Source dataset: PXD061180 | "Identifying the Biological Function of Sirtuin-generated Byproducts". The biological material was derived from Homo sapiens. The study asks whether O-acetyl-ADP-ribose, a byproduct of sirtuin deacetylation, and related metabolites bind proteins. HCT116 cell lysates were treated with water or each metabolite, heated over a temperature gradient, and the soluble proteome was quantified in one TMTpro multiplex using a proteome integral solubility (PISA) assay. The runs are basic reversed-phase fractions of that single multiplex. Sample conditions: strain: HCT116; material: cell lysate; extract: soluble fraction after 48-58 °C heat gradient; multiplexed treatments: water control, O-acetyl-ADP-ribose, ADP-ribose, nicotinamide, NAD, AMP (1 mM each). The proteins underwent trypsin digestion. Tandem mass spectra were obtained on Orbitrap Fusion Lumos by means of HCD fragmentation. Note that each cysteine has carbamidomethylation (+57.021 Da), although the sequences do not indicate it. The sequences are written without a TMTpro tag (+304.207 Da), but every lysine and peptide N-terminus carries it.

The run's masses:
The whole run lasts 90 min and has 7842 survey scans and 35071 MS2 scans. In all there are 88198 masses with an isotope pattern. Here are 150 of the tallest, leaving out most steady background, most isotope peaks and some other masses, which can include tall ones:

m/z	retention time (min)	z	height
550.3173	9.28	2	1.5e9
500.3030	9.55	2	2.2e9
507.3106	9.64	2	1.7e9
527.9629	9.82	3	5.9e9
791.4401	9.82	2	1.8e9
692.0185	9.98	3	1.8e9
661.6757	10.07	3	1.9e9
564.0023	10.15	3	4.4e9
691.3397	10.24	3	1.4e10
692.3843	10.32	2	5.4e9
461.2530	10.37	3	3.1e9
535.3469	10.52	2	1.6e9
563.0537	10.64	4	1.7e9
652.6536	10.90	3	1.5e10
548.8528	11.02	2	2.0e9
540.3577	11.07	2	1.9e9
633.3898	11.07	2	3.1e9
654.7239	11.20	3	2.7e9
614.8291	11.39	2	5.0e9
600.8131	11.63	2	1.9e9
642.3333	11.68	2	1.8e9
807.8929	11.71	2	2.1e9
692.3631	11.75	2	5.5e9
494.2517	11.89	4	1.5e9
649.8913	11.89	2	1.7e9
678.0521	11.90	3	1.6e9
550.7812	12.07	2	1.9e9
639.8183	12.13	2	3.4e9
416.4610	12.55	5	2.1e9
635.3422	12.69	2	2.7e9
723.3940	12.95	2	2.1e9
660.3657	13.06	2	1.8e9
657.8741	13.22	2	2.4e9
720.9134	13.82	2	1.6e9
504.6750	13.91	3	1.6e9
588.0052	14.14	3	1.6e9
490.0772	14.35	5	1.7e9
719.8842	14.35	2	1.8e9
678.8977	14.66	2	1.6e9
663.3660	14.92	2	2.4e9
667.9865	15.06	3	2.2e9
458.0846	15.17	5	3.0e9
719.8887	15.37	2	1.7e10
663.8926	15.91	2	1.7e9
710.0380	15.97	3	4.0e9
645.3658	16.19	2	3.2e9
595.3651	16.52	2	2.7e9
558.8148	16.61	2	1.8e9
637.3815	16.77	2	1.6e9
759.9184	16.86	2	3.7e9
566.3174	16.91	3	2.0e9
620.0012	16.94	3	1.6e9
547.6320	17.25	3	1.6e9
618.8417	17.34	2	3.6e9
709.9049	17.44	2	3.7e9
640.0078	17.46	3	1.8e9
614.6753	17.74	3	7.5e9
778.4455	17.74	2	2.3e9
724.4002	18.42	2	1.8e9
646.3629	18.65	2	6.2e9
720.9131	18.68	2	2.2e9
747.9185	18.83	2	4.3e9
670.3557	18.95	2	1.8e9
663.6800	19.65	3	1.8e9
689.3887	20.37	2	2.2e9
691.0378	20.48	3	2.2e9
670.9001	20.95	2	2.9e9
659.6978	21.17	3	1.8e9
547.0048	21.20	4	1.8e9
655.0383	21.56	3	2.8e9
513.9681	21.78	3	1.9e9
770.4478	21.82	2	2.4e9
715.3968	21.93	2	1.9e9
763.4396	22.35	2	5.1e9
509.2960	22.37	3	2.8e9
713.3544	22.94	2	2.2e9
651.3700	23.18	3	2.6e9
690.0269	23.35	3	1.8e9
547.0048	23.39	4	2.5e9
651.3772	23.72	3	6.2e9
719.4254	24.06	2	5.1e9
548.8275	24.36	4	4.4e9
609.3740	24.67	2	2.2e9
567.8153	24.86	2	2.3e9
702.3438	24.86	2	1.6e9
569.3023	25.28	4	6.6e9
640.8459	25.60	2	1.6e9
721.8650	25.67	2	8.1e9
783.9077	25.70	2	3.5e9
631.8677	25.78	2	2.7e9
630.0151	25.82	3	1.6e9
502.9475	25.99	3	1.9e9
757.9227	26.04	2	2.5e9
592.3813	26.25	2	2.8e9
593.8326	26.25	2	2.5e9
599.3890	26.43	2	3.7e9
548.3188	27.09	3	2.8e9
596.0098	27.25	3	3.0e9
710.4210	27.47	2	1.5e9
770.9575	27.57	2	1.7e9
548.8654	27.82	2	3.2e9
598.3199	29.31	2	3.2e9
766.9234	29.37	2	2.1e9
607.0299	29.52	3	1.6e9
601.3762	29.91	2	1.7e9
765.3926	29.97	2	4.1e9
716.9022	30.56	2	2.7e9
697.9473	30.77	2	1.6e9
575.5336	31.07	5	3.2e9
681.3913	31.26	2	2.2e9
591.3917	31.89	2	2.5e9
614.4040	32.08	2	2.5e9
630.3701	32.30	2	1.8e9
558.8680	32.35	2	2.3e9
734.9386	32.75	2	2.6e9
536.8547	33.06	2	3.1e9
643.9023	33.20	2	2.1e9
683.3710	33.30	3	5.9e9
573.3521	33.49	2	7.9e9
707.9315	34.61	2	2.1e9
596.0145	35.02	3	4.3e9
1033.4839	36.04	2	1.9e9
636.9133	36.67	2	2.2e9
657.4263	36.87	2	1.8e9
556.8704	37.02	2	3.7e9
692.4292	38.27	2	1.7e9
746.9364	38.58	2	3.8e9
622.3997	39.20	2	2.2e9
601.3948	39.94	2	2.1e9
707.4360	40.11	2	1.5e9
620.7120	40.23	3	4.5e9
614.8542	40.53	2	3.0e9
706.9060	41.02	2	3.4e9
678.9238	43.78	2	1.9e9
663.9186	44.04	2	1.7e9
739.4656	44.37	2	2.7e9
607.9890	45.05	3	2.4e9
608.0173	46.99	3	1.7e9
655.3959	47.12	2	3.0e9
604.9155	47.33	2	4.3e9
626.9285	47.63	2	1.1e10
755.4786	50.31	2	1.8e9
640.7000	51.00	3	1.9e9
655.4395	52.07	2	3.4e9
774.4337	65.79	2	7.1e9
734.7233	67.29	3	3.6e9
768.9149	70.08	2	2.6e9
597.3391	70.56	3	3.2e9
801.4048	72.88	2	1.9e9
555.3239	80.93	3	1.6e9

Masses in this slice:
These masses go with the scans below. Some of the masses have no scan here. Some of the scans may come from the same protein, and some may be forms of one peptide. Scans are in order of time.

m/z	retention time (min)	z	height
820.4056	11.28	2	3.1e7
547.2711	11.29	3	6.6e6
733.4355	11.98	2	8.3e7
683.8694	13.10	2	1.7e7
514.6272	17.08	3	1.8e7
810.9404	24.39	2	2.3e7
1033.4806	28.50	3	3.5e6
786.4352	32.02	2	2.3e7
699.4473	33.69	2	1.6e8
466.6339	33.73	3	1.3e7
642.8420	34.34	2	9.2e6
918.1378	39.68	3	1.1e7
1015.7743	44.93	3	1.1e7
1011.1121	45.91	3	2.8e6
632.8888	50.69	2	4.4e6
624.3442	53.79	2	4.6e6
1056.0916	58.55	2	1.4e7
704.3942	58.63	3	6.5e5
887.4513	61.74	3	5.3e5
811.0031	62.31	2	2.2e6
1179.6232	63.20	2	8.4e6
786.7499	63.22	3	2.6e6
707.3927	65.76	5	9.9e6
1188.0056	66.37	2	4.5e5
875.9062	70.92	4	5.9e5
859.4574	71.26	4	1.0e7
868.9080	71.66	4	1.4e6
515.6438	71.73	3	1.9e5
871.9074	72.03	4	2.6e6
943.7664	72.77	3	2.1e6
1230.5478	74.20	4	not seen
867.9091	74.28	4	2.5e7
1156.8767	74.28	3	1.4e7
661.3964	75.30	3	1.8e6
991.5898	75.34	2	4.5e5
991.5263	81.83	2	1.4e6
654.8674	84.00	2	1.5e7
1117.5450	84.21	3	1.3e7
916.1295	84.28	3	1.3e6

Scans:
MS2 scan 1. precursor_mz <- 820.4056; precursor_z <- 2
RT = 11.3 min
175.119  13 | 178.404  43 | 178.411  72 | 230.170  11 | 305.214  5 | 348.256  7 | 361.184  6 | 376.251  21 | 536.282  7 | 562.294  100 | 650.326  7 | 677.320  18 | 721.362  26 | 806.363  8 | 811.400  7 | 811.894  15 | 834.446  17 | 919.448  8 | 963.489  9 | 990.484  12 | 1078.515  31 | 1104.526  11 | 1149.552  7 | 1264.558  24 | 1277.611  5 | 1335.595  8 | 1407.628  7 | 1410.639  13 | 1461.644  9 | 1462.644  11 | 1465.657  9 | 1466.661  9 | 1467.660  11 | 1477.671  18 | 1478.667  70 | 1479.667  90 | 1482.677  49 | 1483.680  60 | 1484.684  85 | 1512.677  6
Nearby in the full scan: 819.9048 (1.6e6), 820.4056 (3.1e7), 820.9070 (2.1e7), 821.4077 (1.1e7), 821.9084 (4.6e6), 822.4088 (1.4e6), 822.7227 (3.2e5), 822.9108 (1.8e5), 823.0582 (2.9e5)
What each peak is: {"175.119": "y1", "562.294": "y5", "677.320": "y6", "806.363": "y7", "919.448": "y8", "990.484": "y9", "1104.526": "y10", "1264.558": "y11", "376.251": "b1", "536.282": "b2", "650.326": "b3", "721.362": "b4", "834.446": "b5", "963.489": "b6", "1078.515": "b7", "1149.552": "b8", "1277.611": "b9", "348.256": "a1", "811.400": "prec-H2O++", "811.894": "prec-NH3++", "305.214": "whole tag"}
Top candidate: ACNAIEDAQSTR
Est. probability: 0.99
From: Intermembrane lipid transfer protein VPS13C (VPS13C, Q709C8)

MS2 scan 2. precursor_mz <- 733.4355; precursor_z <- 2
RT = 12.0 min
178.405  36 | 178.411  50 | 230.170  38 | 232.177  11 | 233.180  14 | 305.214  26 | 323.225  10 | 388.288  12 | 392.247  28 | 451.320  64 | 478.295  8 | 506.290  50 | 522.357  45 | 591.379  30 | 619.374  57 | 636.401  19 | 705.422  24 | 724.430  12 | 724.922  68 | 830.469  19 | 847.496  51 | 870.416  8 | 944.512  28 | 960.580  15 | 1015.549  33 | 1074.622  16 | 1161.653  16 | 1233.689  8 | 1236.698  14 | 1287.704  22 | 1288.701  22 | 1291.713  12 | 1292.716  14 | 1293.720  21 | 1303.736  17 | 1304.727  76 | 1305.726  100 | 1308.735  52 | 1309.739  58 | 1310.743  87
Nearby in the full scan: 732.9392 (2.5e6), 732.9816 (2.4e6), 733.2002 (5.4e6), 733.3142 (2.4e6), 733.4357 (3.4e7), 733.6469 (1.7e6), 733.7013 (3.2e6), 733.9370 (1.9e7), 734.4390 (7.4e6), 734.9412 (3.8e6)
What each peak is: {"451.320": "y1", "522.357": "y2", "636.401": "y3", "847.496": "y5", "960.580": "y6", "1074.622": "y7", "392.247": "b1", "506.290": "b2", "619.374": "b3", "830.469": "b5", "944.512": "b6", "1015.549": "b7", "478.295": "a2", "591.379": "a3", "724.430": "prec-H2O++", "724.922": "prec-NH3++", "305.214": "whole tag"}
Top candidate: SNLNPNAK
Est. probability: 0.85
Also possible: SNLPNNAK (0.15)
These differ by one swap of neighbours.
From: Polyadenylate-binding protein-interacting protein 2 (PAIP2, Q9BPZ3)

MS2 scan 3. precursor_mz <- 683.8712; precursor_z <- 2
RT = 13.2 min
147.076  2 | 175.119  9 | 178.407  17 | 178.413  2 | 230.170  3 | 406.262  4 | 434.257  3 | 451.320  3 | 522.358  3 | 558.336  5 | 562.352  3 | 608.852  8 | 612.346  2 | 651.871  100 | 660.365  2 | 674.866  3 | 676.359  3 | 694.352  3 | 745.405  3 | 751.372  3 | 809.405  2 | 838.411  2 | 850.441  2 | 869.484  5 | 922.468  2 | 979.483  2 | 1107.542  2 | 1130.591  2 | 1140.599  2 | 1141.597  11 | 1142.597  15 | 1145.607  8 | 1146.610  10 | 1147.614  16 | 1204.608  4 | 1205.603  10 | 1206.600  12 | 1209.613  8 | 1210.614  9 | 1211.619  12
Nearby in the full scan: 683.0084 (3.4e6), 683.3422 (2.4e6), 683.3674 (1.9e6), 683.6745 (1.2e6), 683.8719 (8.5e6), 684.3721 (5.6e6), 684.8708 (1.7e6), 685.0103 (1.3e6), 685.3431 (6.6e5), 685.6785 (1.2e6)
What each peak is: {"175.119": "y1", "558.336": "y5", "434.257": "b1", "809.405": "b4", "869.484": "y8-CH4SO", "745.405": "b4-CH4SO", "406.262": "a1", "651.871": "prec-CH4SO++", "674.866": "prec-H2O++"}
Top candidate: EM(+15.99)VELAAQR
Est. probability: 0.90
From: Cleavage and polyadenylation specificity factor subunit 3 (CPSF3, Q9UKF6)

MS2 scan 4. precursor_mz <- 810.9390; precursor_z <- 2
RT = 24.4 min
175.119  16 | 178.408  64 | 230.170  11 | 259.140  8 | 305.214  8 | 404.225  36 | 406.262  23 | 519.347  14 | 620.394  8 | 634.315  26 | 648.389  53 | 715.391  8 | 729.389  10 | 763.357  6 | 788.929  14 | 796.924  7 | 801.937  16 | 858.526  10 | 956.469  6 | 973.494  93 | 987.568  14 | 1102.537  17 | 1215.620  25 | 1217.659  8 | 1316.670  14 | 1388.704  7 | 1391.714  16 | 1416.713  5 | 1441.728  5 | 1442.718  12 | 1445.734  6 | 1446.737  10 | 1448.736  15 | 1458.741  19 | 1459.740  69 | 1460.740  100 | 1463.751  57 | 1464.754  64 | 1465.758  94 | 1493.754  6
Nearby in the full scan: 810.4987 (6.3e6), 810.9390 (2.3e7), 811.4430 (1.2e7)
What each peak is: {"175.119": "y1", "404.225": "y4", "634.315": "y6", "763.357": "y7", "973.494": "y9", "1102.537": "y10", "1215.620": "y11", "406.262": "b1", "519.347": "b2", "648.389": "b3", "858.526": "b5", "987.568": "b6", "1217.659": "b8", "259.140": "y2-NH3", "956.469": "y9-NH3", "620.394": "a3", "801.937": "prec-H2O++", "305.214": "whole tag"}
Top candidate: TLEPLETEGATR
Est. probability: 0.99
From: Histone deacetylase 7 (HDAC7, Q8WUI4)

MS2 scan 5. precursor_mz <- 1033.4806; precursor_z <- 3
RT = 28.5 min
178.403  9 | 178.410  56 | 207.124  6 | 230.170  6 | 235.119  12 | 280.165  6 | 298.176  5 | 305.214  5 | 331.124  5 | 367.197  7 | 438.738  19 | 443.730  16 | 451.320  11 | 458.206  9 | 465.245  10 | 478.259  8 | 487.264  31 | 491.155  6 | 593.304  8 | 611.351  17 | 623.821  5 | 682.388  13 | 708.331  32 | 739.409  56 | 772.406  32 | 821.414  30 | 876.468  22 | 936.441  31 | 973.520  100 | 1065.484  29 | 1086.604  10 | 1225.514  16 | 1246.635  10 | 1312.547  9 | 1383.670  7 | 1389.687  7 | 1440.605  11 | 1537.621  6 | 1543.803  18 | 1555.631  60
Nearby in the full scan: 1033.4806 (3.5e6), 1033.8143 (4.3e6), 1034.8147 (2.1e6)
What each peak is: {"451.320": "y1", "611.351": "y2", "682.388": "y3", "739.409": "y4", "876.468": "y5", "438.738": "y5++", "973.520": "y6", "487.264": "y6++", "1086.604": "y7", "1246.635": "y8", "623.821": "y8++", "1543.803": "y11", "772.406": "y11++", "465.245": "b1", "593.304": "b2", "708.331": "b3", "821.414": "b4", "936.441": "b5", "1065.484": "b6", "1225.514": "b7", "1312.547": "b8", "1440.605": "b9", "1555.631": "b10", "1537.621": "b10-H2O", "207.124": "internal PH-CO", "235.119": "internal PH", "280.165": "internal PSL-H2O", "298.176": "internal PSL", "331.124": "internal SQD", "458.206": "internal PSLC", "491.155": "internal CSQD", "305.214": "whole tag"}
Top candidate: CQDIDECSQDPSLCLPHGACK
Est. probability: 0.99
From: Latent-transforming growth factor beta-binding protein 3 (LTBP3, Q9NS15)

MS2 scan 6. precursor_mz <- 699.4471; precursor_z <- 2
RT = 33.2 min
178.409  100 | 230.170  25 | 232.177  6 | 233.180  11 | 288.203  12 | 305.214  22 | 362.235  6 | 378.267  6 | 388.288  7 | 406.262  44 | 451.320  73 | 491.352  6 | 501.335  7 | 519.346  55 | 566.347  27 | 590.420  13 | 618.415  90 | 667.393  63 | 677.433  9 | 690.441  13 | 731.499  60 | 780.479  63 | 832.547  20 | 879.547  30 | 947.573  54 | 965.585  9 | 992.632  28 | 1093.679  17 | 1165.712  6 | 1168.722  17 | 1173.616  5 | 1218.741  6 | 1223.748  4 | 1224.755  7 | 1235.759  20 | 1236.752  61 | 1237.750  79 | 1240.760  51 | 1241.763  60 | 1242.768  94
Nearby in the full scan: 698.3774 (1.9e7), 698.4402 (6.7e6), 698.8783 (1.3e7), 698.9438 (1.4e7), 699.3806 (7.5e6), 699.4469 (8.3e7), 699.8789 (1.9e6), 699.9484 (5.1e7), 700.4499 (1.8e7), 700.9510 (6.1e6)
What each peak is: {"451.320": "y1", "566.347": "y2", "667.393": "y3", "780.479": "y4", "879.547": "y5", "992.632": "y6", "406.262": "b1", "519.346": "b2", "618.415": "b3", "731.499": "b4", "832.547": "b5", "947.573": "b6", "501.335": "b2-H2O", "378.267": "a1", "491.352": "a2", "590.420": "a3", "690.441": "prec-H2O++", "305.214": "whole tag"}
Top candidate: TLVITDK
Est. probability: 0.99
From: Large ribosomal subunit protein eL38 (RPL38, P63173)

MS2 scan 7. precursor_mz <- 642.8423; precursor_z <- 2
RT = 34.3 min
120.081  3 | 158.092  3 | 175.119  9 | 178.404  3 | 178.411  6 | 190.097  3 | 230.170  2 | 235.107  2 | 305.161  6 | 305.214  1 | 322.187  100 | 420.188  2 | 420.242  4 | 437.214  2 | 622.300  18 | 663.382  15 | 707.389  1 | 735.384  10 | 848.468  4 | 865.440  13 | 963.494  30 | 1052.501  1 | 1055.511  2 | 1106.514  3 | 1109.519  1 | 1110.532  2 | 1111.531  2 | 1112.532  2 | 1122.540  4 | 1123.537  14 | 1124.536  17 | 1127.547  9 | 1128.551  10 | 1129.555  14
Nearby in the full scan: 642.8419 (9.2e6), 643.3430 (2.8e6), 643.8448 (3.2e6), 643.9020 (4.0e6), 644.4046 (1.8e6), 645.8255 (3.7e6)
What each peak is: {"175.119": "y1", "322.187": "y2", "437.214": "y3", "663.382": "y5", "865.440": "y7", "420.242": "b1", "622.300": "b3", "735.384": "b4", "848.468": "b5", "963.494": "b6", "158.092": "y1-NH3", "305.161": "y2-NH3", "420.188": "y3-NH3", "707.389": "a4", "120.081": "Imm-F", "305.214": "whole tag"}
Top candidate: DSDIIDFR
Est. probability: 0.99
From: Intermembrane lipid transfer protein VPS13C (VPS13C, Q709C8)

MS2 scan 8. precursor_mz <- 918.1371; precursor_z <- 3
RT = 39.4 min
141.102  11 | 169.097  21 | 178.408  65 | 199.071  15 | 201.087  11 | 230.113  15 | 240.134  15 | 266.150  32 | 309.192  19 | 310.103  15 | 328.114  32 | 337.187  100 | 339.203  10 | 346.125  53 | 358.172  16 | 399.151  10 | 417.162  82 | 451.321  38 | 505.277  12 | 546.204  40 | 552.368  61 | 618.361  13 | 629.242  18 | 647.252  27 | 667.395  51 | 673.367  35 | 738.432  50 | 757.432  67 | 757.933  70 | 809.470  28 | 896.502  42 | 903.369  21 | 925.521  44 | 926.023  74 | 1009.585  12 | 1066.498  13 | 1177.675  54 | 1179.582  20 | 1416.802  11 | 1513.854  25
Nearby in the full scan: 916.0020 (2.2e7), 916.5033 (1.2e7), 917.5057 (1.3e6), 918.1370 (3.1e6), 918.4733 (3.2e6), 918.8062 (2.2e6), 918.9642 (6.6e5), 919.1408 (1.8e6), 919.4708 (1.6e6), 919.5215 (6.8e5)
What each peak is: none made
Top candidate: unidentified

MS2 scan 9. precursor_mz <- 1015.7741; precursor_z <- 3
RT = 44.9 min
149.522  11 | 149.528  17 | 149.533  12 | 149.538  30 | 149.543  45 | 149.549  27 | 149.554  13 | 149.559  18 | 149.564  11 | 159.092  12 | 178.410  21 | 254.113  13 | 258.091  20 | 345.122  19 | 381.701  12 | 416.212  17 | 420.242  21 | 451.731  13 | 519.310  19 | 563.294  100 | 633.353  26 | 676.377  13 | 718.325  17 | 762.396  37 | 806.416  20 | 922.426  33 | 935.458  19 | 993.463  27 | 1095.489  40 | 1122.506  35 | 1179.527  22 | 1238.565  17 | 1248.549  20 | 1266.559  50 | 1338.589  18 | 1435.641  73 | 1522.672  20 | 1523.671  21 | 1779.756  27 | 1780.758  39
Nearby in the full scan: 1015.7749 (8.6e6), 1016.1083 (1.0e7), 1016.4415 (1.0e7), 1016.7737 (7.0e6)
What each peak is: none made
Top candidate: no confident match

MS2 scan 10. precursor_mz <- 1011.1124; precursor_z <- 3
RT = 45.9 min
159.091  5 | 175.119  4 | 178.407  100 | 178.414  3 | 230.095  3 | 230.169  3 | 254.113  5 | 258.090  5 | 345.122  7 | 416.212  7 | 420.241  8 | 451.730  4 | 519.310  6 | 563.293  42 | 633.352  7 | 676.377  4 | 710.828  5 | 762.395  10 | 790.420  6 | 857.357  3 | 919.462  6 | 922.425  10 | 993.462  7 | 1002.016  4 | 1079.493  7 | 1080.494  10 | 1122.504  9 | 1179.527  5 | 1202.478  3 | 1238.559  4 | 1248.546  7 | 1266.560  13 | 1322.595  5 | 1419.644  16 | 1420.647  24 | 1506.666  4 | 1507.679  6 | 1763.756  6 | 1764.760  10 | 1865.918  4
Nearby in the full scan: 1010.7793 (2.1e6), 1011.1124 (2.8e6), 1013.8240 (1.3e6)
What each peak is: {"175.119": "y1", "563.293": "y5", "676.377": "y6", "790.420": "y7", "919.462": "y8", "1079.493": "y9", "1322.595": "y11", "1419.644": "y12", "1506.666": "y13", "1763.756": "y15", "420.241": "b1", "519.310": "b2", "633.352": "b3", "762.395": "b4", "922.425": "b5", "993.462": "b6", "1122.504": "b7", "1179.527": "b8", "1266.560": "b9", "1764.760": "b14", "1248.546": "b9-H2O", "1238.559": "a9", "230.095": "internal PC-CO", "258.090": "internal PC", "345.122": "internal SPC", "159.091": "Imm-W", "1080.494": "y9 iso1", "1420.647": "y12 iso1", "1507.679": "y13 iso1"}
Top candidate: DVNECAEGSPCSPGWCENLPGSFR selected as M+2
Est. probability: 0.99
From: Latent-transforming growth factor beta-binding protein 3 (LTBP3, Q9NS15)

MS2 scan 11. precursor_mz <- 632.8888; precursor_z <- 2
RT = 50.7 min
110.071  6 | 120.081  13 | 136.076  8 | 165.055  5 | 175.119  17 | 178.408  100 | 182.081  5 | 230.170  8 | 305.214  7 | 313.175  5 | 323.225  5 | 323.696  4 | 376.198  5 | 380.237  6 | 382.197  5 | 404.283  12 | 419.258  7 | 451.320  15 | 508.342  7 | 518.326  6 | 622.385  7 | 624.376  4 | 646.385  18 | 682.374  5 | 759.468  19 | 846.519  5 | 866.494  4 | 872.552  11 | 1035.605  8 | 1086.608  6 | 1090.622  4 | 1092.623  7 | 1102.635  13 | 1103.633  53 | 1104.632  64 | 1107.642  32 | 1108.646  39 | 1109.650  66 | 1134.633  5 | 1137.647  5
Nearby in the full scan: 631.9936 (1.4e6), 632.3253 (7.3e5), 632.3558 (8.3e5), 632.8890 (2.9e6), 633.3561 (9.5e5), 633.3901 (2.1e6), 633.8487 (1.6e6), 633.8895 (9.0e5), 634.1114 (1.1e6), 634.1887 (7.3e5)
What each peak is: {"175.119": "y1", "846.519": "y7", "419.258": "b1", "518.326": "b2", "646.385": "b3", "759.468": "b4", "872.552": "b5", "376.198": "y3-NH3", "624.376": "prec-NH3++", "120.081": "Imm-F", "305.214": "whole tag"}
Top candidate: NVQLLFAR
Est. probability: 0.99
From: Intermembrane lipid transfer protein VPS13C (VPS13C, Q709C8)

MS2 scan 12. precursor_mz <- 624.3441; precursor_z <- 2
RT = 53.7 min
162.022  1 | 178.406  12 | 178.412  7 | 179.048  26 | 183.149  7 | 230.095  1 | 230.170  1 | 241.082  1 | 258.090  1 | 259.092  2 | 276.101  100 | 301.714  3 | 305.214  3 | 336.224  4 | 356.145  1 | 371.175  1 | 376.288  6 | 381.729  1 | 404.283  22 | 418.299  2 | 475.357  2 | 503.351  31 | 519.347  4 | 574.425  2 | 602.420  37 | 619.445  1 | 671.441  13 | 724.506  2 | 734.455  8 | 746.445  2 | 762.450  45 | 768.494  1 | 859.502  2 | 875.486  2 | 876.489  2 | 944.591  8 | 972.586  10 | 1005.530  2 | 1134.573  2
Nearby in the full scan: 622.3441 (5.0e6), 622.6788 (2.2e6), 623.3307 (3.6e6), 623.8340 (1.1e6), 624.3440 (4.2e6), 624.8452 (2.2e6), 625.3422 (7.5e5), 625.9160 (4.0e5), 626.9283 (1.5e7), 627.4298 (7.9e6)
What each peak is: {"179.048": "y1", "276.101": "y2", "404.283": "b1", "503.351": "b2", "602.420": "b3", "762.450": "b4", "859.502": "b5", "972.586": "b6", "258.090": "y2-H2O", "371.175": "y3-H2O", "376.288": "a1", "475.357": "a2", "574.425": "a3", "734.455": "a4", "944.591": "a6", "305.214": "whole tag"}
Top candidate: VVVCPLPC
Est. probability: 0.99
From: Latent-transforming growth factor beta-binding protein 3 (LTBP3, Q9NS15)

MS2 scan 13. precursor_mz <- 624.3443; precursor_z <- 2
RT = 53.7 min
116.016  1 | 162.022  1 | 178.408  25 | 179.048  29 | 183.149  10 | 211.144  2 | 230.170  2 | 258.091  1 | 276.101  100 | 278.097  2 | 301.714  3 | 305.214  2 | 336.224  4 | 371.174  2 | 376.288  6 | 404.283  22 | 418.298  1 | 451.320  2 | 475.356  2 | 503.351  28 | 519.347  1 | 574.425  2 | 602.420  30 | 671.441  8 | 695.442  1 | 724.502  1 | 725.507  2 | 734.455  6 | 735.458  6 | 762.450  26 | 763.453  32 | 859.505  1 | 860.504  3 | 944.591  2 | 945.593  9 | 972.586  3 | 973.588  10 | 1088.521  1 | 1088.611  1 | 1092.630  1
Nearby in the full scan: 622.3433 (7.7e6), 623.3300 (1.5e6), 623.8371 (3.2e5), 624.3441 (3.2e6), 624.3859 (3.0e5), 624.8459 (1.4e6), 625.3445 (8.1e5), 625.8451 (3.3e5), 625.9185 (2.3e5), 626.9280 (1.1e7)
The same precursor as scan 12 and at about the same time. Recurring here: that scan's b1, b2, b3, b4, b5, b6, y1 and y2.
What each peak is: {"179.048": "y1", "276.101": "y2", "404.283": "b1", "503.351": "b2", "602.420": "b3", "762.450": "b4", "859.505": "b5", "972.586": "b6", "258.091": "y2-H2O", "371.174": "y3-H2O", "376.288": "a1", "475.356": "a2", "574.425": "a3", "734.455": "a4", "944.591": "a6", "183.149": "internal PL-CO", "211.144": "internal PL", "305.214": "whole tag"}
Top candidate: VVVCPLPC
Est. probability: 0.99
From: Latent-transforming growth factor beta-binding protein 3 (LTBP3, Q9NS15)

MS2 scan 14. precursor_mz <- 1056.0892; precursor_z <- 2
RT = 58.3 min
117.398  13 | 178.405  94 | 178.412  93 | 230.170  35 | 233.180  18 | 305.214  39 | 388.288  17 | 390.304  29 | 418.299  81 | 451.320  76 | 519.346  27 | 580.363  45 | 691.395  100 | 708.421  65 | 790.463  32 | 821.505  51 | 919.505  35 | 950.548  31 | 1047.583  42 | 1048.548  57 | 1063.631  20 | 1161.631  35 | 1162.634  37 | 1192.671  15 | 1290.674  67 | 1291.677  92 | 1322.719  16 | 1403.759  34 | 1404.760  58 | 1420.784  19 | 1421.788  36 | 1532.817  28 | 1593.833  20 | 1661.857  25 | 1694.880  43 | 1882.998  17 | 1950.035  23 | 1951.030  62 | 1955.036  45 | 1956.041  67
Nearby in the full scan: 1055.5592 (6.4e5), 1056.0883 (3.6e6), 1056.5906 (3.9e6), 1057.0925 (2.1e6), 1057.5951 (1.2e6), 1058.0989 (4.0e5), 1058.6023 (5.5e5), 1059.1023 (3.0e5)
What each peak is: {"451.320": "y1", "580.363": "y2", "708.421": "y3", "821.505": "y4", "950.548": "y5", "1063.631": "y6", "1192.671": "y7", "1420.784": "y9", "418.299": "b1", "519.346": "b2", "691.395": "b4", "790.463": "b5", "919.505": "b6", "1048.548": "b7", "1161.631": "b8", "1290.674": "b9", "1403.759": "b10", "390.304": "a1", "1047.583": "prec-NH3++", "305.214": "whole tag", "1162.634": "b8 iso1", "1291.677": "b9 iso1"}
Top candidate: LTGDVEELEIQEK
Est. probability: 0.99
From: Cleavage and polyadenylation specificity factor subunit 3 (CPSF3, Q9UKF6)

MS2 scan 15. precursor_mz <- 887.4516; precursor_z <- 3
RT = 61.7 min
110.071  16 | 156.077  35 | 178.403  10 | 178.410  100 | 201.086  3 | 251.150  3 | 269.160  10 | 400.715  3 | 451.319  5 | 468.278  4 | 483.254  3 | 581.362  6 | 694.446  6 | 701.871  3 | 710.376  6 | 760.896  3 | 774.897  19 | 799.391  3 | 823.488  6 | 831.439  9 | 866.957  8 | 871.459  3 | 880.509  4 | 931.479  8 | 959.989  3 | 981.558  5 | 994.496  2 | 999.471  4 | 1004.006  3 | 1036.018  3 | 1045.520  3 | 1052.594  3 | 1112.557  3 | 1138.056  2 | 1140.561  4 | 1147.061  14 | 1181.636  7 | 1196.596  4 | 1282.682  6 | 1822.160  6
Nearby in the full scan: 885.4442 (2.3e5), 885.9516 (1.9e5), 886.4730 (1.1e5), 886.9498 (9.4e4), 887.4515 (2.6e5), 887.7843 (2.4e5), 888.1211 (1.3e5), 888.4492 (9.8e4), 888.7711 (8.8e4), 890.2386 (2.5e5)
What each peak is: {"156.077": "y1", "269.160": "y2", "483.254": "y4", "799.391": "y8", "999.471": "y10", "1112.557": "y11", "468.278": "b1", "581.362": "b2", "694.446": "b3", "823.488": "b4", "880.509": "b5", "981.558": "b6", "1052.594": "b7", "1181.636": "b8", "1282.682": "b9", "710.376": "b10++", "774.897": "b11++", "831.439": "b12++", "866.957": "b13++", "931.479": "b14++", "959.989": "b15++", "1147.061": "b19++", "1196.596": "b20++", "251.150": "y2-H2O", "994.496": "b16-H2O++", "1138.056": "b19-H2O++", "201.086": "internal AE", "110.071": "Imm-H"}
Top candidate: YLLEGTAETHELAEGSTADVLH
Est. probability: 0.99
From: Intermembrane lipid transfer protein VPS13C (VPS13C, Q709C8)

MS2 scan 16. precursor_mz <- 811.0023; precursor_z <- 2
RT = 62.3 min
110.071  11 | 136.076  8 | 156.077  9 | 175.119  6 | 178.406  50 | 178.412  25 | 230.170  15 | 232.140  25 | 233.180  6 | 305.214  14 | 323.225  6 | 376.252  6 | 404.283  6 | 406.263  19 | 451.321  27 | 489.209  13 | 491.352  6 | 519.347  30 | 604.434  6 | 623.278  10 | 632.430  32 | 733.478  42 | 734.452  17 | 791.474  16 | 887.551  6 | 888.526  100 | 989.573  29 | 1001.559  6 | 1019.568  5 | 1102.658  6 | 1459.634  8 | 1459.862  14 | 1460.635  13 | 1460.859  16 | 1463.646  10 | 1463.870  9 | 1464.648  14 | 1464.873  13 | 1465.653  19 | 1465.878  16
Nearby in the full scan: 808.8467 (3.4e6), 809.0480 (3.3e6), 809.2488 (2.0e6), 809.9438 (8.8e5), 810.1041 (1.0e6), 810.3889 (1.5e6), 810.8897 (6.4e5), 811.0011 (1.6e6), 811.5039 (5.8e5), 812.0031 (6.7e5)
What each peak is: {"451.321": "y1", "734.452": "y3", "791.474": "y4", "888.526": "y5", "989.573": "y6", "1102.658": "y7", "406.263": "b1", "519.347": "b2", "632.430": "b3", "733.478": "b4", "887.551": "b6", "491.352": "a2", "604.434": "a3", "305.214": "whole tag"}
Top candidate: TLITPGPWK
Est. probability: 0.99
From: Membrane-associated guanylate kinase, WW and PDZ domain-containing protein 3 (MAGI3, Q5TCQ9)

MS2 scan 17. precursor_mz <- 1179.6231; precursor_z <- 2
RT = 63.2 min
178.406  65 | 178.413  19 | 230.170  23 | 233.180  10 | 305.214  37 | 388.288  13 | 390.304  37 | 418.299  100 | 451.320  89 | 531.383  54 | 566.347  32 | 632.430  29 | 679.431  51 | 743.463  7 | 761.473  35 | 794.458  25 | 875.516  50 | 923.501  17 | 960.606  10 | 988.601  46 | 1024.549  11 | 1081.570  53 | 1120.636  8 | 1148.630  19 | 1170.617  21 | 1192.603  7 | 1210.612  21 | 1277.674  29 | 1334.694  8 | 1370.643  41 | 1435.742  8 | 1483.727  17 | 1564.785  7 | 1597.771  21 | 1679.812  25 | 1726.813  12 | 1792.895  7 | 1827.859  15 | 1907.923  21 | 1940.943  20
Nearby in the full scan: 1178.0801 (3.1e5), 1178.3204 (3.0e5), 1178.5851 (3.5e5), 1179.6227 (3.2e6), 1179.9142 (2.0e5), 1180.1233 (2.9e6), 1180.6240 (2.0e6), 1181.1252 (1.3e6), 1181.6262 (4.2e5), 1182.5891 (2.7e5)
What each peak is: {"451.320": "y1", "566.347": "y2", "679.431": "y3", "794.458": "y4", "923.501": "y5", "1024.549": "y6", "1081.570": "y7", "1210.612": "y8", "1370.643": "y9", "1483.727": "y10", "1597.771": "y11", "1726.813": "y12", "1827.859": "y13", "1940.943": "y14", "418.299": "b1", "531.383": "b2", "632.430": "b3", "761.473": "b4", "875.516": "b5", "988.601": "b6", "1148.630": "b7", "1277.674": "b8", "1334.694": "b9", "1435.742": "b10", "1564.785": "b11", "1679.812": "b12", "1792.895": "b13", "1907.923": "b14", "1192.603": "y8-H2O", "743.463": "b4-H2O", "390.304": "a1", "960.606": "a6", "1120.636": "a7", "1170.617": "prec-H2O++", "305.214": "whole tag"}
Top candidate: ILTENLCEGTEDLDK
Est. probability: 0.99
From: Intermembrane lipid transfer protein VPS13C (VPS13C, Q709C8)

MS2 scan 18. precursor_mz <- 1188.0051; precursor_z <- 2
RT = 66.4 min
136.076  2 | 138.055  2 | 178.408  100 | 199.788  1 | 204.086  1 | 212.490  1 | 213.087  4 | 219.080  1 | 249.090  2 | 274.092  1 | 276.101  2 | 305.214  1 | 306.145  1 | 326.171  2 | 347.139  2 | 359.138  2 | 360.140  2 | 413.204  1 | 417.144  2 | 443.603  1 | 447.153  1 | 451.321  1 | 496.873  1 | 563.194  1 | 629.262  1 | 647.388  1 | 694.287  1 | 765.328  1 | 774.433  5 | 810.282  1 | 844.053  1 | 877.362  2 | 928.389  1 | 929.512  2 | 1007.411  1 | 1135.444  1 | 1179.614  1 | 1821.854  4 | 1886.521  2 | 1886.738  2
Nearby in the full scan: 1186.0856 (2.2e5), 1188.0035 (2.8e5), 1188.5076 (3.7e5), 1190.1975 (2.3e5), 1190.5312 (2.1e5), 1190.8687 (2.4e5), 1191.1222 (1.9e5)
What each peak is: none made
Top candidate: unassigned

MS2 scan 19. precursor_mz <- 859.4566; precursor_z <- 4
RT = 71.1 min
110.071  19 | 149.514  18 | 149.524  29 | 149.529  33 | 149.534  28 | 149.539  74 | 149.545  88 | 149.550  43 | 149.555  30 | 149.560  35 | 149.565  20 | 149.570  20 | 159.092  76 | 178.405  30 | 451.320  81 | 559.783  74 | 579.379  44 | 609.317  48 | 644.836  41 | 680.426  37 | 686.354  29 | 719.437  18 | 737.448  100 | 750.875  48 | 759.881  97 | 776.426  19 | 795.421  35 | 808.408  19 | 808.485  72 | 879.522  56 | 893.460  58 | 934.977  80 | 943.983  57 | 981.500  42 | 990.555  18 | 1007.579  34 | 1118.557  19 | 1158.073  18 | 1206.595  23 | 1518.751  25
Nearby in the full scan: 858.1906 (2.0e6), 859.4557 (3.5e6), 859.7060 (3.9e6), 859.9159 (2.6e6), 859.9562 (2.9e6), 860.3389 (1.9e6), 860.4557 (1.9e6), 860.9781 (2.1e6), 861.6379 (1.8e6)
What each peak is: {"451.320": "y1", "579.379": "y2", "680.426": "y3", "737.448": "y4", "808.485": "y5", "879.522": "y6", "1007.579": "y7", "795.421": "b4", "981.500": "b5", "1118.557": "b6", "559.783": "b6++", "609.317": "b7++", "644.836": "b8++", "1518.751": "b10", "759.881": "b10++", "808.408": "b11++", "893.460": "b13++", "943.983": "b14++", "1158.073": "b17++", "719.437": "y4-H2O", "990.555": "y7-NH3", "686.354": "b9-H2O++", "750.875": "b10-H2O++", "934.977": "b14-H2O++", "110.071": "Imm-H", "159.092": "Imm-W"}
Top candidate: TYPEWHVATEPVATWQNIQAAGTQK
Est. probability: 0.99
From: Deoxyguanosine kinase, mitochondrial (DGUOK, Q16854)

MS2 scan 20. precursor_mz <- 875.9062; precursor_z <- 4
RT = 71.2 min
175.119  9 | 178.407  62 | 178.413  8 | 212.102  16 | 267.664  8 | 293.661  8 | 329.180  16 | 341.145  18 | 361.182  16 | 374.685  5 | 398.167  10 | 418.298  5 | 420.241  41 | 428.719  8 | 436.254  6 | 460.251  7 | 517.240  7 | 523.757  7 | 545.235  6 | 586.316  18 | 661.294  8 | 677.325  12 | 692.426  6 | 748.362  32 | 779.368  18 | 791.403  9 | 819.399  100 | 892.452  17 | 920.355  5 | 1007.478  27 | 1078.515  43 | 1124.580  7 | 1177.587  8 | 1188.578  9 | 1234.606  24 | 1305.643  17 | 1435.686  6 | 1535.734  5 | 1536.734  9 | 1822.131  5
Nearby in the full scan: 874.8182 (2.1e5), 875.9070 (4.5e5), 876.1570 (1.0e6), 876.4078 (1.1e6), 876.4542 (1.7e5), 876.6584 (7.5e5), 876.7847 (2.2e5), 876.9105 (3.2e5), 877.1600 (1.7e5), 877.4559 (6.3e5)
What each peak is: {"175.119": "y1", "361.182": "y3", "460.251": "y4", "779.368": "y6", "892.452": "y7", "1007.478": "y8", "1078.515": "y9", "1177.587": "y10", "1234.606": "y11", "1305.643": "y12", "1535.734": "y14", "420.241": "b1", "677.325": "b3", "748.362": "b4", "819.399": "b5", "661.294": "y5-NH3", "791.403": "a5", "212.102": "internal PN", "329.180": "internal VQT", "341.145": "internal PNE", "398.167": "internal PNEG", "545.235": "internal PNEGF", "1536.734": "y14 iso1"}
Top candidate: DPCAAPNEGFCSAGVQTEAGVADLTW(+31.99)VGER
Est. probability: 0.90
From: Methylosome protein WDR77 (WDR77, Q9BQA1)

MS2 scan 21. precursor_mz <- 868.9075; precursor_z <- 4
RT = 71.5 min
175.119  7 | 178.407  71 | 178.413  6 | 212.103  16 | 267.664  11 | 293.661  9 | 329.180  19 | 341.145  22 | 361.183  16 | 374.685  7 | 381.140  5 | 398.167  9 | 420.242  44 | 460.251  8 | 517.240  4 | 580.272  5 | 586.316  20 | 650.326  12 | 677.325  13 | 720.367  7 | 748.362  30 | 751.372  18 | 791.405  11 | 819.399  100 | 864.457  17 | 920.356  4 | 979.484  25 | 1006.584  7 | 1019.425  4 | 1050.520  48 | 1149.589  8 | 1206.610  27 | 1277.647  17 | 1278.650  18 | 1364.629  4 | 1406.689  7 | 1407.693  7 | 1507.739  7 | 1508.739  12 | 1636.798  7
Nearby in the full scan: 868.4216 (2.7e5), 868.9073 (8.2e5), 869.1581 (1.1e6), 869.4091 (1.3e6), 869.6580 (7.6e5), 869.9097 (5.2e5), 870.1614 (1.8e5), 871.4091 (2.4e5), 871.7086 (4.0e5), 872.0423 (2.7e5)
Compared with scan 20, the neutral mass is about 27.99 Da lighter. Recurring here: that scan's b1, b3, b4, b5, y1, y3 and y4. Moved by the same mass: scan 20's y6 to 751.372, y7 to 864.457, y8 to 979.484, y9 to 1050.520, y10 to 1149.589.
What each peak is: {"175.119": "y1", "361.183": "y3", "460.251": "y4", "650.326": "y5", "751.372": "y6", "864.457": "y7", "979.484": "y8", "1050.520": "y9", "1149.589": "y10", "1206.610": "y11", "1277.647": "y12", "1406.689": "y13", "1507.739": "y14", "420.242": "b1", "677.325": "b3", "748.362": "b4", "819.399": "b5", "720.367": "a4", "791.405": "a5", "212.103": "internal PN", "329.180": "internal VQT", "341.145": "internal PNE", "398.167": "internal PNEG", "1278.650": "y12 iso1", "1407.693": "y13 iso1", "1508.739": "y14 iso1"}
Top candidate: DPCAAPNEGFCSAGVQTEAGVADLTW(+3.99)VGER
Est. probability: 0.90
From: Methylosome protein WDR77 (WDR77, Q9BQA1)

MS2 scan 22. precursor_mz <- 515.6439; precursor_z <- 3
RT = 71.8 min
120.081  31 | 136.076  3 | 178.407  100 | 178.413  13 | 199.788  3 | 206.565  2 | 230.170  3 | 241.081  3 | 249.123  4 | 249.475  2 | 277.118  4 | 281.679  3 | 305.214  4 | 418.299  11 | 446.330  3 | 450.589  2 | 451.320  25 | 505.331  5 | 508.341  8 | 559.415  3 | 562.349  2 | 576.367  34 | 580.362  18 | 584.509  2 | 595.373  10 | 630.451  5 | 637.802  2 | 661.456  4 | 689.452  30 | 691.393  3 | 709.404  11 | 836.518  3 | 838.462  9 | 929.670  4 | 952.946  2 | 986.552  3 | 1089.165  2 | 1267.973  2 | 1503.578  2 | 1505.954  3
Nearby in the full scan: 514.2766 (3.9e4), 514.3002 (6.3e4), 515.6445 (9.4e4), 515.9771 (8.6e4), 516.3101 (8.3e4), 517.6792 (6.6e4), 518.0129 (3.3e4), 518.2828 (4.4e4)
What each peak is: {"451.320": "y1", "580.362": "y2", "709.404": "y3", "418.299": "b1", "505.331": "b2", "576.367": "b3", "689.452": "b4", "836.518": "b5", "562.349": "y2-H2O", "281.679": "y2-H2O++", "691.393": "y3-H2O", "838.462": "y4-H2O", "661.456": "a4", "249.123": "internal FE-CO", "277.118": "internal FE", "120.081": "Imm-F", "305.214": "whole tag"}
Top candidate: LSALFEEK
Est. probability: 0.99
From: Bromodomain and WD repeat-containing protein 1 (BRWD1, Q9NSI6)

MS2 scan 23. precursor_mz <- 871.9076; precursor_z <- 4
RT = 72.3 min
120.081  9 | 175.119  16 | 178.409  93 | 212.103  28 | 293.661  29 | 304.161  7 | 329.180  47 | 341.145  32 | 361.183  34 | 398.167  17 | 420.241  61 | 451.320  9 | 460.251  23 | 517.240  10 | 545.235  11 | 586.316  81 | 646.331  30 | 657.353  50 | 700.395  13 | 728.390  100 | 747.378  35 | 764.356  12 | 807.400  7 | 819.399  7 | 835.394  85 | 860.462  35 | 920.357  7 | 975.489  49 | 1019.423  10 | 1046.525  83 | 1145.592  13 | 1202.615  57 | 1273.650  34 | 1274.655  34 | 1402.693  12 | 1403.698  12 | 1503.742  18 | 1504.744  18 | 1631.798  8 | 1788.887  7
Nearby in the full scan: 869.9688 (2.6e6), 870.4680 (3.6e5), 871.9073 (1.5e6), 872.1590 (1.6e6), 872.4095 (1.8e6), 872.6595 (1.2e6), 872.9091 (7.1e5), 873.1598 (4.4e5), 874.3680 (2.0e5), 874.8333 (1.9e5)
Relative to scan 21, this peptide measures about 12.00 Da heavier. The peaks in common include that scan's b1, y1, y3 and y4.
What each peak is: {"175.119": "y1", "304.161": "y2", "361.183": "y3", "460.251": "y4", "646.331": "y5", "747.378": "y6", "860.462": "y7", "975.489": "y8", "1046.525": "y9", "1145.592": "y10", "1202.615": "y11", "1273.650": "y12", "1402.693": "y13", "1503.742": "y14", "1631.798": "y15", "420.241": "b1", "764.356": "b4", "835.394": "b5", "807.400": "y15-H2O++", "212.103": "internal PN", "329.180": "internal VQT", "341.145": "internal PNE", "398.167": "internal PNEG", "545.235": "internal PNEGF", "120.081": "Imm-F", "1274.655": "y12 iso1", "1403.698": "y13 iso1", "1504.744": "y14 iso1"}
Top candidate: DP(+15.99)CAAPNEGFCSAGVQTEAGVADLTWVGER
Est. probability: 0.75
From: Methylosome protein WDR77 (WDR77, Q9BQA1), if the peptide is right

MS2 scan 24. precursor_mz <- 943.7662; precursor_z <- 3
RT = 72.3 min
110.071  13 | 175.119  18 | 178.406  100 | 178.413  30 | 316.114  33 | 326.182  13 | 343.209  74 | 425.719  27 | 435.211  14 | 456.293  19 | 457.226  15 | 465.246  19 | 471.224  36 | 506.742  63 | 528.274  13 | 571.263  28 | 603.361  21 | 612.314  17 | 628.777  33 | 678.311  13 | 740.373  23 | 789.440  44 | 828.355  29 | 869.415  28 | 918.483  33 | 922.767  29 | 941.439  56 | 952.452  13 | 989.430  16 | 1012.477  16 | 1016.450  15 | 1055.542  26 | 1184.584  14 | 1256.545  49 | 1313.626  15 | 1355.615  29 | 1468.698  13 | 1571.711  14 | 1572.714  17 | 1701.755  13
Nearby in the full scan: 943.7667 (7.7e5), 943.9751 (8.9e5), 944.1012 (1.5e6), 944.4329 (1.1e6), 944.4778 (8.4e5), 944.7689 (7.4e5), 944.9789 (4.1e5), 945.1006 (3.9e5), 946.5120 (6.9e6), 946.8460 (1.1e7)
What each peak is: {"175.119": "y1", "343.209": "y3", "456.293": "y4", "603.361": "y5", "789.440": "y6", "918.483": "y7", "1055.542": "y8", "528.274": "y8++", "1184.584": "y9", "1313.626": "y10", "1571.711": "y12", "465.246": "b1", "612.314": "b2", "740.373": "b3", "869.415": "b4", "1016.450": "b5", "326.182": "y3-NH3", "952.452": "b5-CH4SO", "110.071": "Imm-H", "1572.714": "y12 iso1"}
Top candidate: CFQEM(+15.99)LEEEEEHEWFIPAR
Est. probability: 0.99
From: Polyadenylate-binding protein-interacting protein 2 (PAIP2, Q9BPZ3)

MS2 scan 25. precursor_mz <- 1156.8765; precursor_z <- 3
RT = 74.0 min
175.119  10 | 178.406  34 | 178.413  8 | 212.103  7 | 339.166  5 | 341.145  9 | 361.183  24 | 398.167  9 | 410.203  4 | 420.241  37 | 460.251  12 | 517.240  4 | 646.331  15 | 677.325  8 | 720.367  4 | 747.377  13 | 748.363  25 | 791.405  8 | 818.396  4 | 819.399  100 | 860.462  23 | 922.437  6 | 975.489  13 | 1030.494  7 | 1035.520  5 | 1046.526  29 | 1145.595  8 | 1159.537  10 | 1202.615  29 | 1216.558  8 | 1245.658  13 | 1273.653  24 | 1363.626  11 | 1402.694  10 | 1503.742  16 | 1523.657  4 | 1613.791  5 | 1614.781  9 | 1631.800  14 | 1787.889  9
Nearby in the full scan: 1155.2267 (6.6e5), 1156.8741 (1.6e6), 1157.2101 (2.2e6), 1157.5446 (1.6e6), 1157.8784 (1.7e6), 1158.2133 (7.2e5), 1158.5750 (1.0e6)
Relative to scan 21, the neutral mass is about 3.99 Da lighter. Recurring here: scan 21's b1, b3, b4, b5, y1, y3 and y4. Shifted by that mass: that scan's y5 to 646.331, y6 to 747.377, y7 to 860.462, y8 to 975.489, y9 to 1046.526.
What each peak is: {"175.119": "y1", "361.183": "y3", "460.251": "y4", "646.331": "y5", "747.377": "y6", "860.462": "y7", "975.489": "y8", "1046.526": "y9", "1145.595": "y10", "1202.615": "y11", "1273.653": "y12", "1402.694": "y13", "1503.742": "y14", "1631.800": "y15", "1787.889": "y17", "420.241": "b1", "677.325": "b3", "748.363": "b4", "819.399": "b5", "1030.494": "b7", "1159.537": "b8", "1216.558": "b9", "1363.626": "b10", "1523.657": "b11", "1613.791": "y15-H2O", "1614.781": "y15-NH3", "720.367": "a4", "791.405": "a5", "212.103": "internal PN", "341.145": "internal PNE", "398.167": "internal PNEG"}
Top candidate: DPCAAPNEGFCSAGVQTEAGVADLTWVGER
Est. probability: 0.99
From: Methylosome protein WDR77 (WDR77, Q9BQA1)

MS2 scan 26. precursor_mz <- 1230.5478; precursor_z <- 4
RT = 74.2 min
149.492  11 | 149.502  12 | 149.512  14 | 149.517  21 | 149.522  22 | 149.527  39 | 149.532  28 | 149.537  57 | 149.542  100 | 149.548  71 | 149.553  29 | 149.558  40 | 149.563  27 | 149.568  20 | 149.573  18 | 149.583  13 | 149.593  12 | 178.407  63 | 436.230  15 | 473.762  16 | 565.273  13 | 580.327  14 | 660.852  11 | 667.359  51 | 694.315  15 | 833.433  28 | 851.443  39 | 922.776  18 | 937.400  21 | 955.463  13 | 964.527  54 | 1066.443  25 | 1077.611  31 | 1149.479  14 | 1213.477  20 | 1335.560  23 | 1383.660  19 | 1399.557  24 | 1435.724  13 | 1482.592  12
What each peak is: {"436.230": "y3", "565.273": "y4", "694.315": "y5", "937.400": "y7", "1066.443": "y8", "1213.477": "y9", "1399.557": "y10", "580.327": "b3", "667.359": "b4", "851.443": "b6", "964.527": "b7", "1077.611": "b8", "1435.724": "b11", "1383.660": "b23++", "922.776": "b23+++", "1149.479": "y9-CH4SO", "1335.560": "y10-CH4SO", "1482.592": "y11-CH4SO", "833.433": "b6-H2O"}
Top candidate: SSTSPSIINEDVIINGHSHEDDNPFAEYM(+15.99)WM(+15.99)ENEEEFNR
Est. probability: 0.90
From: Polyadenylate-binding protein-interacting protein 2 (PAIP2, Q9BPZ3)

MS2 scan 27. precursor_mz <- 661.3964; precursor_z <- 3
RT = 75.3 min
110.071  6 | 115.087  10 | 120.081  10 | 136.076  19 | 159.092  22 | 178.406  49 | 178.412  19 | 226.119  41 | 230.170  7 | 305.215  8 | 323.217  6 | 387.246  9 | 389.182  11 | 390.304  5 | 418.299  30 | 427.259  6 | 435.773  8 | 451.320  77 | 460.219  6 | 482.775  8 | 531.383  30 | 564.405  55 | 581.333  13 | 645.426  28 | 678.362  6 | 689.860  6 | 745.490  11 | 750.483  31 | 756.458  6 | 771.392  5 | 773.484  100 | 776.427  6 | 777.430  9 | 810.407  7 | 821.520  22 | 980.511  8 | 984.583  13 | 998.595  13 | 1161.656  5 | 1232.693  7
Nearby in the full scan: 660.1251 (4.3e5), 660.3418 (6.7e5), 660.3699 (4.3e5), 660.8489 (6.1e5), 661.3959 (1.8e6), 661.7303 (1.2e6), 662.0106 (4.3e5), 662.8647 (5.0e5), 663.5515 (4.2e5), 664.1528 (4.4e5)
What each peak is: {"451.320": "y1", "564.405": "y2", "750.483": "y3", "821.520": "y4", "984.583": "y5", "418.299": "b1", "531.383": "b2", "645.426": "b3", "773.484": "b4", "998.595": "b6", "1161.656": "b7", "1232.693": "b8", "756.458": "b4-NH3", "390.304": "a1", "745.490": "a4", "226.119": "internal QP", "389.182": "internal PQY", "460.219": "internal PQYA", "136.076": "Imm-Y", "159.092": "Imm-W", "305.215": "whole tag"}
Top candidate: LINQPQYAWLK
Est. probability: 0.99
From: Alpha-aminoadipic semialdehyde dehydrogenase (ALDH7A1, P49419)

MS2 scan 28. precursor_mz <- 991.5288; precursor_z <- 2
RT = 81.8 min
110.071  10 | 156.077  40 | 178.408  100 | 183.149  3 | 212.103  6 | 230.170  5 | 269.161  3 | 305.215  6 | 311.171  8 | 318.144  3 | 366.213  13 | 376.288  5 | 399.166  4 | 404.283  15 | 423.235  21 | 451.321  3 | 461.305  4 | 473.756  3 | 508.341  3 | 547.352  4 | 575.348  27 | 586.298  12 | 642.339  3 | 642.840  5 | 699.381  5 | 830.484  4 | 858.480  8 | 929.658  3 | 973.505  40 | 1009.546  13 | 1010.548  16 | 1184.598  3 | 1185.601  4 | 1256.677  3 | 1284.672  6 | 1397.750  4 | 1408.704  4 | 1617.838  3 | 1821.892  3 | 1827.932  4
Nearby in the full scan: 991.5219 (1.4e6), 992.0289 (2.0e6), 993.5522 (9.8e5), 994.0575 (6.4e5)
What each peak is: {"156.077": "y1", "269.161": "y2", "366.213": "y3", "423.235": "y4", "586.298": "y5", "699.381": "y6", "1009.546": "y9", "404.283": "b1", "461.305": "b2", "575.348": "b3", "858.480": "b5", "973.505": "b6", "1184.598": "b8", "376.288": "a1", "547.352": "a3", "830.484": "a5", "212.103": "internal NP", "311.171": "internal PNV", "318.144": "internal YGP", "399.166": "internal PWD", "110.071": "Imm-H", "305.215": "whole tag", "1185.601": "b8 iso1"}
Top candidate: VGNPWDPNVLYGPLH
Est. probability: 0.99
From: Alpha-aminoadipic semialdehyde dehydrogenase (ALDH7A1, P49419)

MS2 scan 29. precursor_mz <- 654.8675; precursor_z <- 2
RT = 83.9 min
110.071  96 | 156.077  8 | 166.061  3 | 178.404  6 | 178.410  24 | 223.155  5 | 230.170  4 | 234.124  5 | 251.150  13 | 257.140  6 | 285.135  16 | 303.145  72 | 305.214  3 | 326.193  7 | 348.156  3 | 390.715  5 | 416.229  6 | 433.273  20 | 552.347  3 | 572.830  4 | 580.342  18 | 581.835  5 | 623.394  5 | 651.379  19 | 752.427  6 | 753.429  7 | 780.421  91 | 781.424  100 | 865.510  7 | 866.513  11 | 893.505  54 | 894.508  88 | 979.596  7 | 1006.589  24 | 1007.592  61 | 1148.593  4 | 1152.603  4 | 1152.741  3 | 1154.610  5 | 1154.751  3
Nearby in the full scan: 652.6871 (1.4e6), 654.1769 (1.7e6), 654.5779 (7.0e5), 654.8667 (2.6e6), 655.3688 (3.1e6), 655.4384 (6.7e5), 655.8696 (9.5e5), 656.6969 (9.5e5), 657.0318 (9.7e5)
What each peak is: {"303.145": "y2", "416.229": "y3", "433.273": "b1", "580.342": "b2", "651.379": "b3", "780.421": "b4", "893.505": "b5", "1006.589": "b6", "285.135": "y2-H2O", "552.347": "a2", "752.427": "a4", "865.510": "a5", "223.155": "internal LH-CO", "251.150": "internal LH", "348.156": "internal FAE", "110.071": "Imm-H", "305.214": "whole tag"}
Top candidate: QFAEILHF
Est. probability: 0.99
From: CYFIP-related Rac1 interactor B (CYRIB, Q9NUQ9)

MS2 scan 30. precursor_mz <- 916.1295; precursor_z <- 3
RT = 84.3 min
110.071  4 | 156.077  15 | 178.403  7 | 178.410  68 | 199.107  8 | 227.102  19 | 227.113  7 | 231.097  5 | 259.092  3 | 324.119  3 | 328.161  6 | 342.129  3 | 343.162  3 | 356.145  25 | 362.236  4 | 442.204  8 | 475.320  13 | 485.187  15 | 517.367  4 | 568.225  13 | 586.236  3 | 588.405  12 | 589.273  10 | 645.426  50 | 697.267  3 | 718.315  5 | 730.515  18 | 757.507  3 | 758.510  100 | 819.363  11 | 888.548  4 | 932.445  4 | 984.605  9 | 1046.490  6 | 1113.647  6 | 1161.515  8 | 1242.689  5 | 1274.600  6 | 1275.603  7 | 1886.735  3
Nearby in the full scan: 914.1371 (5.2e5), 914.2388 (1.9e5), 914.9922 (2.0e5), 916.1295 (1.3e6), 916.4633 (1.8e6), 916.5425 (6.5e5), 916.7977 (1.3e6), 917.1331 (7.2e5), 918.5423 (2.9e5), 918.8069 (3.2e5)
What each peak is: {"156.077": "y1", "227.113": "y2", "328.161": "y3", "442.204": "y4", "589.273": "y5", "718.315": "y6", "819.363": "y7", "932.445": "y8", "1046.490": "y9", "1161.515": "y10", "1274.600": "y11", "362.236": "b1", "475.320": "b2", "588.405": "b3", "645.426": "b4", "758.510": "b5", "984.605": "b7", "1113.647": "b8", "1242.689": "b9", "730.515": "a5", "199.107": "internal PE-CO", "227.102": "internal PE", "231.097": "internal ET", "259.092": "internal EE", "343.162": "internal LDN", "356.145": "internal PEE", "485.187": "internal PEEE", "586.236": "internal PEEET", "110.071": "Imm-H", "1275.603": "y11 iso1"}
Top candidate: GLLGLPEEETELDNLTEFNTAH
Est. probability: 0.99
From: Nuclear inhibitor of protein phosphatase 1 (PPP1R8, Q12972)

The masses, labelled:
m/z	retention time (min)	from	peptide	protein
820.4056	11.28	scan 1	ACNAIEDAQSTR	VPS13C
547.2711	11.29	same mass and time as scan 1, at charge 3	ACNAIEDAQSTR	VPS13C
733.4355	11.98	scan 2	SNLNPNAK	PAIP2
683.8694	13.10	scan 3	EM(+15.99)VELAAQR	CPSF3
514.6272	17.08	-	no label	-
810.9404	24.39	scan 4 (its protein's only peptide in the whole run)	TLEPLETEGATR	HDAC7 (rests on one peptide)
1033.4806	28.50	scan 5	CQDIDECSQDPSLCLPHGACK	LTBP3
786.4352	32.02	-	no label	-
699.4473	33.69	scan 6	TLVITDK	RPL38
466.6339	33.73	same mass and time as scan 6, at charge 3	TLVITDK	RPL38
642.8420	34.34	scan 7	DSDIIDFR	VPS13C
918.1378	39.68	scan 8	no label	-
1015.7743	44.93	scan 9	no label	-
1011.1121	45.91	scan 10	DVNECAEGSPCSPGWCENLPGSFR selected as M+2	LTBP3
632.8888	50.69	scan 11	NVQLLFAR	VPS13C
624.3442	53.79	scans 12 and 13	VVVCPLPC	LTBP3
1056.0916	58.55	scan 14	LTGDVEELEIQEK	CPSF3
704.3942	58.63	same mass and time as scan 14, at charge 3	LTGDVEELEIQEK	CPSF3
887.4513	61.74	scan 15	YLLEGTAETHELAEGSTADVLH	VPS13C
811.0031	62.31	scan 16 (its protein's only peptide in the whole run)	TLITPGPWK	MAGI3 (rests on one peptide)
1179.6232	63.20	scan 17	ILTENLCEGTEDLDK	VPS13C
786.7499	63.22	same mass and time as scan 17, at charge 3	ILTENLCEGTEDLDK	VPS13C
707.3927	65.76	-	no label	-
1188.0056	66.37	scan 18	no label	-
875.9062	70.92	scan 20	DPCAAPNEGFCSAGVQTEAGVADLTW(+31.99)VGER	WDR77
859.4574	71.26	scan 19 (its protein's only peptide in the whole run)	TYPEWHVATEPVATWQNIQAAGTQK	DGUOK (rests on one peptide)
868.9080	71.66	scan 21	DPCAAPNEGFCSAGVQTEAGVADLTW(+3.99)VGER	WDR77
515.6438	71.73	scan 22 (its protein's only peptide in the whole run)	LSALFEEK	BRWD1 (rests on one peptide)
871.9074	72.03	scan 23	DP(+15.99)CAAPNEGFCSAGVQTEAGVADLTWVGER (uncertain)	WDR77, if the peptide is right
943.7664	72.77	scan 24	CFQEM(+15.99)LEEEEEHEWFIPAR	PAIP2
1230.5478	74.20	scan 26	SSTSPSIINEDVIINGHSHEDDNPFAEYM(+15.99)WM(+15.99)ENEEEFNR	PAIP2
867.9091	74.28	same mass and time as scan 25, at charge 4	DPCAAPNEGFCSAGVQTEAGVADLTWVGER	WDR77
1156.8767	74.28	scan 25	DPCAAPNEGFCSAGVQTEAGVADLTWVGER	WDR77
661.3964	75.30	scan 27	LINQPQYAWLK	ALDH7A1
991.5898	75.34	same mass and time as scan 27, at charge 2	LINQPQYAWLK	ALDH7A1
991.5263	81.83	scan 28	VGNPWDPNVLYGPLH	ALDH7A1
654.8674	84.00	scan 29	QFAEILHF	CYRIB
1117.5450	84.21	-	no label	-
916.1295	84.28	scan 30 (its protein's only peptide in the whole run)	GLLGLPEEETELDNLTEFNTAH	PPP1R8 (rests on one peptide)

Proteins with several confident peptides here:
- Scans 1, 7, 11, 15 and 17: 5 peptides of Intermembrane lipid transfer protein VPS13C (VPS13C, Q709C8). These scans cover residues 755-762, 1078-1085, 1366-1380, 2682-2703 and 3722-3733 of its 3753 residues.
- Scans 2, 24 and 26: 3 peptides of Polyadenylate-binding protein-interacting protein 2 (PAIP2, Q9BPZ3). These scans cover residues 7-45, 60-78 and 109-116 of its 127 residues.
- Scans 3 and 14: 2 peptides of Cleavage and polyadenylation specificity factor subunit 3 (CPSF3, Q9UKF6). These scans cover residues 533-545 and 667-675 of its 684 residues.
- Scans 5, 10, 12 and 13: 3 peptides of Latent-transforming growth factor beta-binding protein 3 (LTBP3, Q9NS15). These scans cover residues 110-117, 744-767 and 864-884 of its 1303 residues.
- Scans 27 and 28: 2 peptides of Alpha-aminoadipic semialdehyde dehydrogenase (ALDH7A1, P49419). These scans cover residues 33-43 and 359-373 of its 539 residues.